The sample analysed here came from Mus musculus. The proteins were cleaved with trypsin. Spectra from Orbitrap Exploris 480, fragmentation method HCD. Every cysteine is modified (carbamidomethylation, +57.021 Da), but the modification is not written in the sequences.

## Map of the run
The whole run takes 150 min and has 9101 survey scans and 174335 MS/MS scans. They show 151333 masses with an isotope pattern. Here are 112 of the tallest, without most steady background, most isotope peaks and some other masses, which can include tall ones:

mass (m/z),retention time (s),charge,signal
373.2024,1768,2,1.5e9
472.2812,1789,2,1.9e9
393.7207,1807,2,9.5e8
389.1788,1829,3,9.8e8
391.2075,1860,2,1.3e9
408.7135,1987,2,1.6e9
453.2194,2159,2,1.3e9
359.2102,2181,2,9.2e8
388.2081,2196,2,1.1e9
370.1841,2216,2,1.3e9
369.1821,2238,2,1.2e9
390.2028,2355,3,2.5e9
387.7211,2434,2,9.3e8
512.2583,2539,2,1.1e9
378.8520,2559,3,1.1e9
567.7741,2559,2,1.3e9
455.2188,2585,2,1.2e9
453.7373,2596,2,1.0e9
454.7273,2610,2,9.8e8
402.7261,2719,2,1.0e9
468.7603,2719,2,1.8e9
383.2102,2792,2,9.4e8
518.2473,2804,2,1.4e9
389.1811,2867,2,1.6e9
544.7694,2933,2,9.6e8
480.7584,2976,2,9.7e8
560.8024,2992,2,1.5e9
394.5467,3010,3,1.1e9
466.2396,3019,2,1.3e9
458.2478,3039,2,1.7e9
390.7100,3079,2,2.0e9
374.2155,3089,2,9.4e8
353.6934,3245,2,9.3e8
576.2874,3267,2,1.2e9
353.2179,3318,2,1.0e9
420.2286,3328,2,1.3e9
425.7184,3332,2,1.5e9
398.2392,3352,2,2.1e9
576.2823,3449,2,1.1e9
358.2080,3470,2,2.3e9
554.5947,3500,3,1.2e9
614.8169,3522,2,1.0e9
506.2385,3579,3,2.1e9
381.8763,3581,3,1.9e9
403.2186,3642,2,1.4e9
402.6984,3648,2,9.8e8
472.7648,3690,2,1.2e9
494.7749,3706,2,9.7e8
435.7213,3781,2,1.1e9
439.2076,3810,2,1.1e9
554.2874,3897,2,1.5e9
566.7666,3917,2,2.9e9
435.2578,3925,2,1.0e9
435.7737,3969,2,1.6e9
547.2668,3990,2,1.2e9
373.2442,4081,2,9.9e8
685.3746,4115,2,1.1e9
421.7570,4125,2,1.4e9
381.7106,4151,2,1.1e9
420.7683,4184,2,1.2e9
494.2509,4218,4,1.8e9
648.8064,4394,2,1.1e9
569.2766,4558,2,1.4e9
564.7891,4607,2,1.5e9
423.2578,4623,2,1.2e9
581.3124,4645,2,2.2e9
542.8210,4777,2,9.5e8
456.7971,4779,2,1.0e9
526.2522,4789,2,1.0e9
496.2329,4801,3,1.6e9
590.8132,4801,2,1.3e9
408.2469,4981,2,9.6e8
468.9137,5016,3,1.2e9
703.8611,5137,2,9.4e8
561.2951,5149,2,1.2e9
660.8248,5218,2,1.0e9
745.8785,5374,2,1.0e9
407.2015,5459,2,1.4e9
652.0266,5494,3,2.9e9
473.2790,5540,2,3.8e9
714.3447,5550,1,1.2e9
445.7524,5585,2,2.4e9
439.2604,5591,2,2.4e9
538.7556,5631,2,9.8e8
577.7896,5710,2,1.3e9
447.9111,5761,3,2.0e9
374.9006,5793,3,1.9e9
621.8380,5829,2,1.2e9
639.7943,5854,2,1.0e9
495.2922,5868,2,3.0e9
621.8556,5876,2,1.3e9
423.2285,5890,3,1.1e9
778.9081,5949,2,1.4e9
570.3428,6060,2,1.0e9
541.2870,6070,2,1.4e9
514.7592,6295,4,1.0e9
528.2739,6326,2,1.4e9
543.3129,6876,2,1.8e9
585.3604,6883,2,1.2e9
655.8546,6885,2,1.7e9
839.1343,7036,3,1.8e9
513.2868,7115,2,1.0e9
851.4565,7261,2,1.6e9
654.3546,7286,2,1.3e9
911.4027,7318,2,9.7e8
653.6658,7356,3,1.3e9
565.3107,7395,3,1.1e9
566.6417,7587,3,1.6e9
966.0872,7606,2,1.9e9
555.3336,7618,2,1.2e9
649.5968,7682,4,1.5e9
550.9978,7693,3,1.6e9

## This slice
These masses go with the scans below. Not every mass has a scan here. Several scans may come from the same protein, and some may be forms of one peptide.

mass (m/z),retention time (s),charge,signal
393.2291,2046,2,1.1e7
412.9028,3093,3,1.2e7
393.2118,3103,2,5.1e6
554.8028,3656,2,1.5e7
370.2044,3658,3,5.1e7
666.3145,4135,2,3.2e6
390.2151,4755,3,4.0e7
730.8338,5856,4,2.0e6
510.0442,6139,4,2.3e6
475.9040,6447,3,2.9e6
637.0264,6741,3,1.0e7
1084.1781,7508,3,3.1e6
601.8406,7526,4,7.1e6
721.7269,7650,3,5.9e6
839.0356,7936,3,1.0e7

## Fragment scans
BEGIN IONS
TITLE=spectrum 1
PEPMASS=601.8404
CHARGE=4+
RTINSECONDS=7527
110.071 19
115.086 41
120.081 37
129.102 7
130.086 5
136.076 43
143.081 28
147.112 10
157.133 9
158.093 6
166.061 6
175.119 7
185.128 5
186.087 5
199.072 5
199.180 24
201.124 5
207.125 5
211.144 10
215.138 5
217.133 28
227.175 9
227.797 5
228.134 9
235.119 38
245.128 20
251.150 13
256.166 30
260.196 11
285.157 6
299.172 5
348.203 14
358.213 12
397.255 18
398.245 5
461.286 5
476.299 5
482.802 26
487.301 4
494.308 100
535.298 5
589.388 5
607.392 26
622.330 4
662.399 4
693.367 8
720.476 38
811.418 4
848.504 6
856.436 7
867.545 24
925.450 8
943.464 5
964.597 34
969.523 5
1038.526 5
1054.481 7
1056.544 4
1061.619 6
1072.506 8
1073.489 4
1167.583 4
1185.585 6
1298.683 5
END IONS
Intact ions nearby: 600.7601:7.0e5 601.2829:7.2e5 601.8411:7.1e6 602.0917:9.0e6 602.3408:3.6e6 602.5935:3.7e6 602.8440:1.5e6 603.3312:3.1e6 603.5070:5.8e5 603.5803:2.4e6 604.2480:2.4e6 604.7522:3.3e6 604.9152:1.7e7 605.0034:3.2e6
ID: AALLNAVLHSAYSEPFLLPHLK (99%)
Annotation: immonium H at 110.071, a2 at 115.086, immonium F at 120.081, y1-H2O at 129.102, y1-NH3 at 130.086, immonium Y at 136.076, b2 at 143.081, y1 at 147.112, internal AL-CO at 157.133, internal NA-CO at 158.093, internal AL at 185.128, internal NA at 186.087, internal LL-CO at 199.180, internal PH-CO at 207.125, internal LP at 211.144, internal PF-CO at 217.133, internal LL at 227.175, internal LN at 228.134, internal PH at 235.119, internal PF at 245.128, internal LH at 251.150, b3 at 256.166, y2 at 260.196, internal NAV at 285.157, internal LNA at 299.172, internal LPH at 348.203, internal PFL at 358.213, y3 at 397.255, internal LLPH at 461.286, y4-H2O at 476.299, y8++ at 482.802, y4 at 494.308, y5 at 607.392, y6 at 720.476, y14-NH3++ at 811.418, y7 at 867.545, y8 at 964.597

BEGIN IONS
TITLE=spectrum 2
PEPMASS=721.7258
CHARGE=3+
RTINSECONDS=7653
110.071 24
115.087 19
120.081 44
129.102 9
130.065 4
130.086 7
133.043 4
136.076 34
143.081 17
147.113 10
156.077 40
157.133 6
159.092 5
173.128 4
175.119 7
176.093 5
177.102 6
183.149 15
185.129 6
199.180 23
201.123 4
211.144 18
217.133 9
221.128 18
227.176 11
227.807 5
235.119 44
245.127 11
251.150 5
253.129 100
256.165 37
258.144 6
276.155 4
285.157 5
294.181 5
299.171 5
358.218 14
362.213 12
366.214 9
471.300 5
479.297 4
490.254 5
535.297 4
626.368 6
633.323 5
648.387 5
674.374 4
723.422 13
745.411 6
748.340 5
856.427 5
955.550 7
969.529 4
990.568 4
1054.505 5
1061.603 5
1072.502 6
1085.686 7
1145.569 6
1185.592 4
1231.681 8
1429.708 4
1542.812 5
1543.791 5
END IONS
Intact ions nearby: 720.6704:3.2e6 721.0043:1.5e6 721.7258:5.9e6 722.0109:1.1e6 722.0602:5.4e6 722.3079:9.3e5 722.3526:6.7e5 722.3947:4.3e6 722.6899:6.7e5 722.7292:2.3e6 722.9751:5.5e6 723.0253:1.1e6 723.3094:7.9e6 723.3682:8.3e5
Relative to scan 1, the neutral mass is about 241.18 Da lighter. The peaks in common include scan 1's b2 and b3. Moved by the same mass: scan 1's y3 to 156.077 (y1 here), y4 to 253.129 (y2 here), y5 to 366.214 (y3 here), y6 to 479.297 (y4 here), y7 to 626.368 (y5 here).
ID: AALLNAVLHSAYSEPFLLPH (99%)
Annotation: immonium H at 110.071, a2 at 115.087, immonium F at 120.081, immonium Y at 136.076, b2 at 143.081, y1 at 156.077, internal AL-CO at 157.133, internal LP-CO at 183.149, internal AL at 185.129, internal LL-CO at 199.180, internal LP at 211.144, internal PF-CO at 217.133, internal LL at 227.176, y2-H2O at 235.119, internal PF at 245.127, internal LH at 251.150, y2 at 253.129, b3 at 256.165, internal NAV at 285.157, internal LNA at 299.171, y6++ at 362.213, y3 at 366.214, y4 at 479.297, y5 at 626.368, y6 at 723.422, b10 at 990.568, b11 at 1061.603

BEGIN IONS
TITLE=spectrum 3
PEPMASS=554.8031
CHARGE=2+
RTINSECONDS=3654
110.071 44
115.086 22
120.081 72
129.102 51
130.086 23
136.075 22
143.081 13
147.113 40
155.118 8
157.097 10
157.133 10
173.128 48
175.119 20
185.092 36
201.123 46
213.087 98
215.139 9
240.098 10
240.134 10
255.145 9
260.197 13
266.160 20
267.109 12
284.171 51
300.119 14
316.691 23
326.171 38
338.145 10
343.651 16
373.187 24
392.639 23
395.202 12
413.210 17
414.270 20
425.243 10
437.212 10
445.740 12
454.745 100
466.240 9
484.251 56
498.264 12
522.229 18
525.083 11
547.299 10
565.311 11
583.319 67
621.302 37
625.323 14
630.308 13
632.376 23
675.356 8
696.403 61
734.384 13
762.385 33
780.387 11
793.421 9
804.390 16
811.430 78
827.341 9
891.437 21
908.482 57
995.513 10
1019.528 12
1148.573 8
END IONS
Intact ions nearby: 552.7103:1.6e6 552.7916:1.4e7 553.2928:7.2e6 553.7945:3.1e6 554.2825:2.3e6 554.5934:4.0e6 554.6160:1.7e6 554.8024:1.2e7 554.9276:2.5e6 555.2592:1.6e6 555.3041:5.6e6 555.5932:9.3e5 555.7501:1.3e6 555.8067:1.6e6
ID: LSPDIVAEHK (99%)
Annotation: immonium H at 110.071, y1-H2O at 129.102, y1-NH3 at 130.086, y1 at 147.113, internal SP-CO at 157.097, a2 at 173.128, internal SP at 185.092, b2 at 201.123, internal PD at 213.087, y2-H2O at 266.160, internal EH at 267.109, y2 at 284.171, internal SPD at 300.119, internal PDI at 326.171, internal AEH at 338.145, y3-H2O at 395.202, internal PDIV at 425.243, internal VAEH at 437.212, y8-H2O++ at 445.740, y8++ at 454.745, y4-H2O at 466.240, y4 at 484.251, y9++ at 498.264, y5-H2O at 565.311, y5 at 583.319, internal PDIVAE at 625.323, y7-H2O at 793.421, y7 at 811.430, y8 at 908.482, y9 at 995.513

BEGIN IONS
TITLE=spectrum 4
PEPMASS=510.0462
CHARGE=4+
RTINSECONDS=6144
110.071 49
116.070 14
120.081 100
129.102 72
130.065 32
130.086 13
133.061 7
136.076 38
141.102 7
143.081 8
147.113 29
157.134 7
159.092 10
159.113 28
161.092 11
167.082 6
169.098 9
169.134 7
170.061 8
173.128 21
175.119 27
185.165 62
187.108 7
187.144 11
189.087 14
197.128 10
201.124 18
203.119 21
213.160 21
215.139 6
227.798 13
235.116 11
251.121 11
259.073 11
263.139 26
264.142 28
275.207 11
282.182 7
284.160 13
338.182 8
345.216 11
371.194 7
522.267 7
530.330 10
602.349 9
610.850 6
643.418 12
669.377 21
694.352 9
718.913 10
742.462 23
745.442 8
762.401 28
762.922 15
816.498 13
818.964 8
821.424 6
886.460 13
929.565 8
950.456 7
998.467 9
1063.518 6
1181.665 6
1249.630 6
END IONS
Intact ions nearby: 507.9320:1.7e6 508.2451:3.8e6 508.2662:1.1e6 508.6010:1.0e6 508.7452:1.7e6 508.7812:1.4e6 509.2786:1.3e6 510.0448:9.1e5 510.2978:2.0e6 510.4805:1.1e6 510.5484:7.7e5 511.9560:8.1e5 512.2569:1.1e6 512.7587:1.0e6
ID: VISTLSVGVDHLALDEIKK (99%)
Annotation: immonium H at 110.071, y1-H2O at 129.102, y1-NH3 at 130.086, y1 at 147.113, a2 at 185.165, b2 at 213.160, y2 at 275.207, b3-H2O at 282.182, internal VGVD at 371.194, b12-H2O++ at 602.349, y12++ at 669.377, y13++ at 718.913, y6 at 745.442, y7 at 816.498, y15++ at 818.964, y8 at 929.565, y10 at 1181.665

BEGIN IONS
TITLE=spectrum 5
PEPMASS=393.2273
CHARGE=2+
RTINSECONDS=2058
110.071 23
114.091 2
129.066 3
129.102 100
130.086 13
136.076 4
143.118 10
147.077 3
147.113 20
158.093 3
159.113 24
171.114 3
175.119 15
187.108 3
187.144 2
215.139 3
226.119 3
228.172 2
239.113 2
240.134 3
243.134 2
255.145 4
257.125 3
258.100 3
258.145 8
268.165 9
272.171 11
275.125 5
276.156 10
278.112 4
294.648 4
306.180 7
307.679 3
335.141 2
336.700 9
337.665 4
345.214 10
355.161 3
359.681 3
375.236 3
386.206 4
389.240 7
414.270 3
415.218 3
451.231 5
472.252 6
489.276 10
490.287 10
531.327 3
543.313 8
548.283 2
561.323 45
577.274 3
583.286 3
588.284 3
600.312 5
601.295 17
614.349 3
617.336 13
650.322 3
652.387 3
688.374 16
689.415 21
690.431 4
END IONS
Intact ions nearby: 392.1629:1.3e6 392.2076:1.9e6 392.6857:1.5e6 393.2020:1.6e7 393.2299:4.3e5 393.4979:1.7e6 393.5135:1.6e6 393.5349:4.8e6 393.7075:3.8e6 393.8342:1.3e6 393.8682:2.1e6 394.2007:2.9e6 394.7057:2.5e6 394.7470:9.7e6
ID: unassigned

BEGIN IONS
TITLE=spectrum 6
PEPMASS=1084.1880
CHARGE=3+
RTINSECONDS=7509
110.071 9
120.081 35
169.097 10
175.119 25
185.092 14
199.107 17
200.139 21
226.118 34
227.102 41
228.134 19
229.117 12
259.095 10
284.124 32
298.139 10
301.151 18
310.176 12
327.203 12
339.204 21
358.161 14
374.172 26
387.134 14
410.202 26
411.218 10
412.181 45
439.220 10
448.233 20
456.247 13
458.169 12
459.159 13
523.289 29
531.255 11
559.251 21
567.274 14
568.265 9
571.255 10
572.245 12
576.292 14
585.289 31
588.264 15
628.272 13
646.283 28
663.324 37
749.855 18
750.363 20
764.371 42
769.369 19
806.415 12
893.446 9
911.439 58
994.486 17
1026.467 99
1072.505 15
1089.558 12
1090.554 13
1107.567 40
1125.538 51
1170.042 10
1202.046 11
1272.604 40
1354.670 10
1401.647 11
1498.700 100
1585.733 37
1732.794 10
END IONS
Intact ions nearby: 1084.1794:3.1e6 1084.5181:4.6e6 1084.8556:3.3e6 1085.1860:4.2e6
ID: QVVEEPSPQLPADQFSPEFVDFTSQCLR (99%)
Annotation: immonium F at 120.081, internal PA at 169.097, y1 at 175.119, internal PS at 185.092, internal EP-CO at 199.107, a2 at 200.139, internal PQ at 226.118, internal EP at 227.102, b2 at 228.134, internal VE at 229.117, internal EE at 259.095, internal PAD at 284.124, b3-NH3 at 310.176, b3 at 327.203, internal PQL at 339.204, internal VEE at 358.161, y6-NH3++ at 374.172, internal PSPQ at 410.202, internal PADQ at 412.181, b4-NH3 at 439.220, y3 at 448.233, b4 at 456.247, internal PSPQL at 523.289, internal PADQF at 559.251, b5-H2O at 567.274, b5-NH3 at 568.265, y4 at 576.292, b5 at 585.289, internal PEFVD at 588.264, internal PADQFS at 646.283, y5 at 663.324, y12++ at 749.855, y12++ isotope at 750.363, y6 at 764.371, b7 at 769.369, y7 at 911.439, b9 at 994.486, y8 at 1026.467, b10-H2O at 1089.558, b10-H2O isotope at 1090.554, b10 at 1107.567, y9 at 1125.538, y10 at 1272.604, y11 at 1401.647, y12 at 1498.700, y13 at 1585.733, y14 at 1732.794

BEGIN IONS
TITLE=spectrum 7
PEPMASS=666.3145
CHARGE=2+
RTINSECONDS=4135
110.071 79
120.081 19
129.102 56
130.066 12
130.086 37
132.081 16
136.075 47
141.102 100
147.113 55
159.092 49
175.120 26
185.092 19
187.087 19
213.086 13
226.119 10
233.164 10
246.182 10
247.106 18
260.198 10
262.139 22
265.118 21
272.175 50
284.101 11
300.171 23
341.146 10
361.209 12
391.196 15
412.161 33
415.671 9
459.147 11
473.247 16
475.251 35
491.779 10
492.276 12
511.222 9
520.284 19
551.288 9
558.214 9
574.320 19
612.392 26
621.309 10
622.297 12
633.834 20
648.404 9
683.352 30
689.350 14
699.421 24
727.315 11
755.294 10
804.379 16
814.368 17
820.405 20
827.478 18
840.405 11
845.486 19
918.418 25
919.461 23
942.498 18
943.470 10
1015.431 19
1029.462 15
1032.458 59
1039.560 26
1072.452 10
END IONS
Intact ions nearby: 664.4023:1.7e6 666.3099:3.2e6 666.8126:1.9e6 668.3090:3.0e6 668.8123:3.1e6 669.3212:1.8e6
ID: IWNNDDVNVDK (99%)
Annotation: y1-H2O at 129.102, y1-NH3 at 130.086, y1 at 147.113, immonium W at 159.092, y2 at 262.139, a2 at 272.175, b2 at 300.171, y3 at 361.209, internal NNDD at 459.147, y4 at 475.251, y5 at 574.320, y6 at 689.350, y7 at 804.379, y8 at 918.418, y9-NH3 at 1015.431, y9 at 1032.458

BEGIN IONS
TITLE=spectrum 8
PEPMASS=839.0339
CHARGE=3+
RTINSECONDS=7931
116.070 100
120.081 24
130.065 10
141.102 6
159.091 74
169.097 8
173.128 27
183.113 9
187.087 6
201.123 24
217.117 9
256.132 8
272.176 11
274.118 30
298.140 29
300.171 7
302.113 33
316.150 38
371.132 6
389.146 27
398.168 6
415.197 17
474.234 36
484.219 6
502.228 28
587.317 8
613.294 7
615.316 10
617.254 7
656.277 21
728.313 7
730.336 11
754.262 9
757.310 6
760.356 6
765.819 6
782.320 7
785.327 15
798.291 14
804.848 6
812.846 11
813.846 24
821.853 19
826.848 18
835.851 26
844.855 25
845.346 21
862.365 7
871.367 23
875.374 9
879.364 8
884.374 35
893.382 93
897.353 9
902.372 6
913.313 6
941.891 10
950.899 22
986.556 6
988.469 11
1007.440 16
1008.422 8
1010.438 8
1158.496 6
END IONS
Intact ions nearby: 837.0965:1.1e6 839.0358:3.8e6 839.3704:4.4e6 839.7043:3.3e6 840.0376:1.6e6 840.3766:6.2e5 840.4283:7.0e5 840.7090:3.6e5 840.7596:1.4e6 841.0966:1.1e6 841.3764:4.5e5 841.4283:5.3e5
ID: unidentified

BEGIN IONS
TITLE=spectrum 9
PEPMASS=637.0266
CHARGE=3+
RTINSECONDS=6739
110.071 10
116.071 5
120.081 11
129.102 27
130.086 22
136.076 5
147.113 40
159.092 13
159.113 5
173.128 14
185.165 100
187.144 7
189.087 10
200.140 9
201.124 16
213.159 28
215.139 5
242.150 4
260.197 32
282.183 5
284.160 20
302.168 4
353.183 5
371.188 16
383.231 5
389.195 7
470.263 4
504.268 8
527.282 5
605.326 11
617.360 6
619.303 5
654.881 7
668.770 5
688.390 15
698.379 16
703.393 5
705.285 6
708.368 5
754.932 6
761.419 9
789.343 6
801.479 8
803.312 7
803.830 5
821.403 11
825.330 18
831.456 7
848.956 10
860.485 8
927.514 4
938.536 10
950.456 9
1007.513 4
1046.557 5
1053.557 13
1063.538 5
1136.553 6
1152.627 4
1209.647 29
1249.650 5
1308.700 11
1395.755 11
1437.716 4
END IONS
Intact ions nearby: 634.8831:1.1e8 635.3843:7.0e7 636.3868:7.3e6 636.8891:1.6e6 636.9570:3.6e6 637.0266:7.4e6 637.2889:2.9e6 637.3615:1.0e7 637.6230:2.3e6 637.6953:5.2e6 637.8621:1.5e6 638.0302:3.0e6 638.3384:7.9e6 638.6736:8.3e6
Compared with scan 4, this peptide measures about 128.10 Da lighter. Shared peaks include scan 4's b2 and y1. Moved by the same mass, divided by the ion's charge: that scan's y7 to 688.390 (y6 here), y8 to 801.479 (y7 here), y10 to 1053.557 (y9 here), y12++ to 605.326 (y11++ here), y15++ to 754.932 (y14++ here).
ID: VISTLSVGVDHLALDEIK (99%)
Annotation: immonium H at 110.071, y1-H2O at 129.102, y1-NH3 at 130.086, y1 at 147.113, internal IS-CO at 173.128, a2 at 185.165, internal TL-CO at 187.144, internal ST at 189.087, internal IS at 201.124, b2 at 213.159, internal TL at 215.139, y2 at 260.197, b3-H2O at 282.183, b4-H2O at 383.231, y4 at 504.268, y9++ at 527.282, y11++ at 605.326, y5 at 617.360, y6 at 688.390, y13++ at 698.379, b14++ at 703.393, y14++ at 754.932, y7 at 801.479, y16++ at 848.956, y8 at 938.536, y9 at 1053.557, y10 at 1152.627, y11 at 1209.647, y12 at 1308.700, y13 at 1395.755

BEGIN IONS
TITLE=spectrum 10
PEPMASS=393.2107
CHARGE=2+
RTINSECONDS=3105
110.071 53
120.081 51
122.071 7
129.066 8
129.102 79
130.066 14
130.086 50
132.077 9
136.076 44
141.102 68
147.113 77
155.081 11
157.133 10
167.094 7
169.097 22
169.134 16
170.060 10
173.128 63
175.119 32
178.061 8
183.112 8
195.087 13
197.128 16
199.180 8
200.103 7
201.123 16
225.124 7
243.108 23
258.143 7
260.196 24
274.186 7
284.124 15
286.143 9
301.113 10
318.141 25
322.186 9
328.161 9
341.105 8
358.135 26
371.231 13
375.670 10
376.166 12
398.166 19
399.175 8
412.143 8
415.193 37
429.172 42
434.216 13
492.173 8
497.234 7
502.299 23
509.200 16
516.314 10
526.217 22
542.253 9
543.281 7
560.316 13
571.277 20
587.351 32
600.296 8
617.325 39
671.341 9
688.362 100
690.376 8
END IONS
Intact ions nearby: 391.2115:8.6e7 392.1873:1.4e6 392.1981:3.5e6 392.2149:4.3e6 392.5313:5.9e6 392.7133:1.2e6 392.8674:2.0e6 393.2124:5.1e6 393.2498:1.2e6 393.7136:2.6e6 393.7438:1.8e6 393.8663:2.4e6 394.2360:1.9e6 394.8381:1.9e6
ID: PADNQIK (99%)
Annotation: y1-H2O at 129.102, y1-NH3 at 130.086, a2 at 141.102, y1 at 147.113, b2 at 169.097, y2 at 260.196, b3 at 284.124, internal ADN at 301.113, internal DNQ at 358.135, y3-NH3 at 371.231, b4 at 398.166, internal ADNQ at 429.172, y4 at 502.299, b5-NH3 at 509.200, y5-NH3 at 600.296, y5 at 617.325, y6-NH3 at 671.341, y6 at 688.362

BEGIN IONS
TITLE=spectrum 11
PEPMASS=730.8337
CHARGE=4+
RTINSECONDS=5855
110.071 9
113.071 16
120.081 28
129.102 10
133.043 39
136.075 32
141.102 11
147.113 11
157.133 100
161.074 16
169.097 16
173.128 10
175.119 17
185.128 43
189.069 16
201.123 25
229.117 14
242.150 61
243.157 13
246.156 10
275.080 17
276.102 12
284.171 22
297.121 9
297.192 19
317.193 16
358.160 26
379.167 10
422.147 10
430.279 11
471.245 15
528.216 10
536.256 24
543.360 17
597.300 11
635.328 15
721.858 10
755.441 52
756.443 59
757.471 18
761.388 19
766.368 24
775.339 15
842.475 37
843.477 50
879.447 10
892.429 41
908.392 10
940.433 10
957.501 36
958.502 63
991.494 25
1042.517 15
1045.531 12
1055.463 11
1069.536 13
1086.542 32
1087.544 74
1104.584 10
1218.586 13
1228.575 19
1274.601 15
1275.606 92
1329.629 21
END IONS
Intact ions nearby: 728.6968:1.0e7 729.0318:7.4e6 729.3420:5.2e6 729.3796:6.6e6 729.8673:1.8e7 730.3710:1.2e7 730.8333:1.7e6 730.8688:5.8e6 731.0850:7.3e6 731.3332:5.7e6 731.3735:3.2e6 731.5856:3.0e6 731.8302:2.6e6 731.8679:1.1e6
ID: QGQSITCPAVCNFQTGEYIMVHDHK (90%)
Annotation: immonium H at 110.071, immonium F at 120.081, y1-H2O at 129.102, immonium C(cam) at 133.043, immonium Y at 136.075, y1 at 147.113, y2 at 284.171, b3-NH3 at 297.121, y4 at 536.256, b6-H2O at 597.300, y5 at 635.328, y6 at 766.368, b7 at 775.339, y7 at 879.447, y10 at 1228.575, y11 at 1329.629
Likely interfering peptide: DIELVMSQANVSR, charge 2, m/z 731.37; its peaks: y1 at 175.119, b2 at 229.117, b3 at 358.160, b4 at 471.245, y7 at 761.388, y8 at 892.429, y9 at 991.494, y10 at 1104.584

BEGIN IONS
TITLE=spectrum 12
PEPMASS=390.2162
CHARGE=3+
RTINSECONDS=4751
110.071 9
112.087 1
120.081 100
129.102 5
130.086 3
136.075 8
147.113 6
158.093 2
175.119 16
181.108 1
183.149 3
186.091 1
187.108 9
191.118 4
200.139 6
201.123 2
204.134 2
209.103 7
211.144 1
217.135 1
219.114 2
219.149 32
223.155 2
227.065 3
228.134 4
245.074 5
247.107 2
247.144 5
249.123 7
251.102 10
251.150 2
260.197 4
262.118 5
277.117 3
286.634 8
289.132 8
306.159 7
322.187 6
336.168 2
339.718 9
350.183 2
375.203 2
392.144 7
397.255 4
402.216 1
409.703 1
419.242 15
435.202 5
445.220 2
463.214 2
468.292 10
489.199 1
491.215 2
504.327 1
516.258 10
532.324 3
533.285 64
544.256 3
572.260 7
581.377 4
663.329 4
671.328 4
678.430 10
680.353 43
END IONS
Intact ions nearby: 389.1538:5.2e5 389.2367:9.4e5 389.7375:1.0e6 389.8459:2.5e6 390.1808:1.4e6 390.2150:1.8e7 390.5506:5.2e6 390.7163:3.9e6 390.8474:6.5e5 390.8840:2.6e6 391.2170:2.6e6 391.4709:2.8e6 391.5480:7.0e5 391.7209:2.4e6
ID: FEDVPIAHIK (99%)
Annotation: immonium H at 110.071, immonium F at 120.081, y1-H2O at 129.102, y1-NH3 at 130.086, y1 at 147.113, a2 at 249.123, y2 at 260.197, b2 at 277.117, internal IAH at 322.187, y6++ at 339.718, b3 at 392.144, y3 at 397.255, internal PIAH at 419.242, y4 at 468.292, b4 at 491.215, internal PIAHI at 532.324, y5 at 581.377, y6 at 678.430

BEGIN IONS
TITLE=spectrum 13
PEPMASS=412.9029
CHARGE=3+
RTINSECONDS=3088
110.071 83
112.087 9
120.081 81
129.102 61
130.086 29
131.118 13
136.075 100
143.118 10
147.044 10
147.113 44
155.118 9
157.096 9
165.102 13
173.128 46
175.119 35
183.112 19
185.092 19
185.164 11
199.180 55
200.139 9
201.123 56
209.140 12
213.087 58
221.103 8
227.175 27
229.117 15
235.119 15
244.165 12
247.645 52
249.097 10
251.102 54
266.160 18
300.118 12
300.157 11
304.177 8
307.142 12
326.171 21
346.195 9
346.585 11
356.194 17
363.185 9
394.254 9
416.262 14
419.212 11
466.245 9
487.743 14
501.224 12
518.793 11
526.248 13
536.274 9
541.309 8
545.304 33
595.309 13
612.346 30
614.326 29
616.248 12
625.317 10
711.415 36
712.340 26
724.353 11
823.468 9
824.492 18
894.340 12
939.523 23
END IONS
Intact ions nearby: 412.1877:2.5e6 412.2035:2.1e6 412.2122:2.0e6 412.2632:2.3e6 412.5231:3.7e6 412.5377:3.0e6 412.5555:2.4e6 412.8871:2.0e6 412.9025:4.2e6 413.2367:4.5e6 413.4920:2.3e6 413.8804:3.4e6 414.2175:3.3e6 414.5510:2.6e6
Compared with scan 3, the neutral mass is about 128.10 Da heavier. Recurring here: that scan's b2 and y1. Shifted by that mass, divided by the ion's charge: that scan's y4 to 612.346 (y5 here), y5 to 711.415 (y6 here), y7 to 939.523 (y8 here), y8++ to 518.793 (y9++ here).
ID: LSPDIVAEHKK (99%)
Annotation: immonium H at 110.071, y1-H2O at 129.102, y1-NH3 at 130.086, y1 at 147.113, a2 at 173.128, b2-H2O at 183.112, b2 at 201.123, internal SPD at 300.118, internal VAE at 300.157, internal PDI at 326.171, y9+++ at 346.195, y3-H2O at 394.254, y9++ at 518.793, y4 at 541.309, y5 at 612.346, internal PDIVAE at 625.317, y6 at 711.415, y7 at 824.492, y8 at 939.523

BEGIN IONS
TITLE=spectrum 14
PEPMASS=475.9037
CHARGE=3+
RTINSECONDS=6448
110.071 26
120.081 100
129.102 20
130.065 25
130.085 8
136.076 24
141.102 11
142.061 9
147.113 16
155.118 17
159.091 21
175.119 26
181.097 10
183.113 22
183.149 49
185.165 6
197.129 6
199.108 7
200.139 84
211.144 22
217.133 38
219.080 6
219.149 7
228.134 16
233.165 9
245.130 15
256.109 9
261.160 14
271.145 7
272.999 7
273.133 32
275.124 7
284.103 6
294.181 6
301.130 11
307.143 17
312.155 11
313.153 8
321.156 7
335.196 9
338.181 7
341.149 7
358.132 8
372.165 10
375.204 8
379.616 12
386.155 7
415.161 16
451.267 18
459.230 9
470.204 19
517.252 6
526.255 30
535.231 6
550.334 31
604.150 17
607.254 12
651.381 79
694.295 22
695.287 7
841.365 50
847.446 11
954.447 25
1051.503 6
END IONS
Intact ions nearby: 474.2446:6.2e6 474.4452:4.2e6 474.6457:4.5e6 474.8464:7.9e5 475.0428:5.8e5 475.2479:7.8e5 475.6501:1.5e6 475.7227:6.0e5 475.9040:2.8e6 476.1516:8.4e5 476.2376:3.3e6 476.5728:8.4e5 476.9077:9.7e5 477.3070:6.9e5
ID: NLFPLFSHYCK (99%)
Annotation: immonium H at 110.071, immonium F at 120.081, y1-H2O at 129.102, y1-NH3 at 130.085, immonium Y at 136.076, y1 at 147.113, a2 at 200.139, b2 at 228.134, y2 at 307.143, internal FSH at 372.165, b3 at 375.204, y3 at 470.204, y8-H2O++ at 517.252, y8++ at 526.255, internal FSHY at 535.231, y5 at 694.295, y6 at 841.365, y7 at 954.447, y8 at 1051.503

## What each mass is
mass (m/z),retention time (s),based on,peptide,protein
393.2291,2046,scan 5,not assigned,-
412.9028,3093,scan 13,LSPDIVAEHKK,Nqo1
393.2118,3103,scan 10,PADNQIK,Nqo1
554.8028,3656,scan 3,LSPDIVAEHK,Nqo1
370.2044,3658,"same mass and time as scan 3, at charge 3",LSPDIVAEHK,Nqo1
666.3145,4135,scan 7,IWNNDDVNVDK,Nol11
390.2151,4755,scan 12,FEDVPIAHIK,Mrps11
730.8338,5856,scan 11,QGQSITCPAVCNFQTGEYIMVHDHK,Nol11
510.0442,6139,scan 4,VISTLSVGVDHLALDEIKK,Grhpr
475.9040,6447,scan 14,NLFPLFSHYCK,Rint1
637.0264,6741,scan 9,VISTLSVGVDHLALDEIK,Grhpr
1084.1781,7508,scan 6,QVVEEPSPQLPADQFSPEFVDFTSQCLR,Map2k3
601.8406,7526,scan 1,AALLNAVLHSAYSEPFLLPHLK,Nol11
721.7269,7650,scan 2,AALLNAVLHSAYSEPFLLPH,Nol11
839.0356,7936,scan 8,not assigned,-

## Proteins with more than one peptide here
- Scans 1, 2, 7 and 11: 4 peptides of Nucleolar protein 11 (Nol11, Q8BJW5). These scans cover residues 61-85, 89-99 and 589-610 of its 723 residues.
- Scans 3, 10 and 13: 3 peptides of NAD(P)H dehydrogenase [quinone] 1 (Nqo1, Q64669). These scans cover residues 81-91 and 265-271 of its 274 residues.
- Scans 4 and 9: 2 peptides of Glyoxylate reductase/hydroxypyruvate reductase (Grhpr, Q91Z53). These scans cover residues 77-95 of its 328 residues.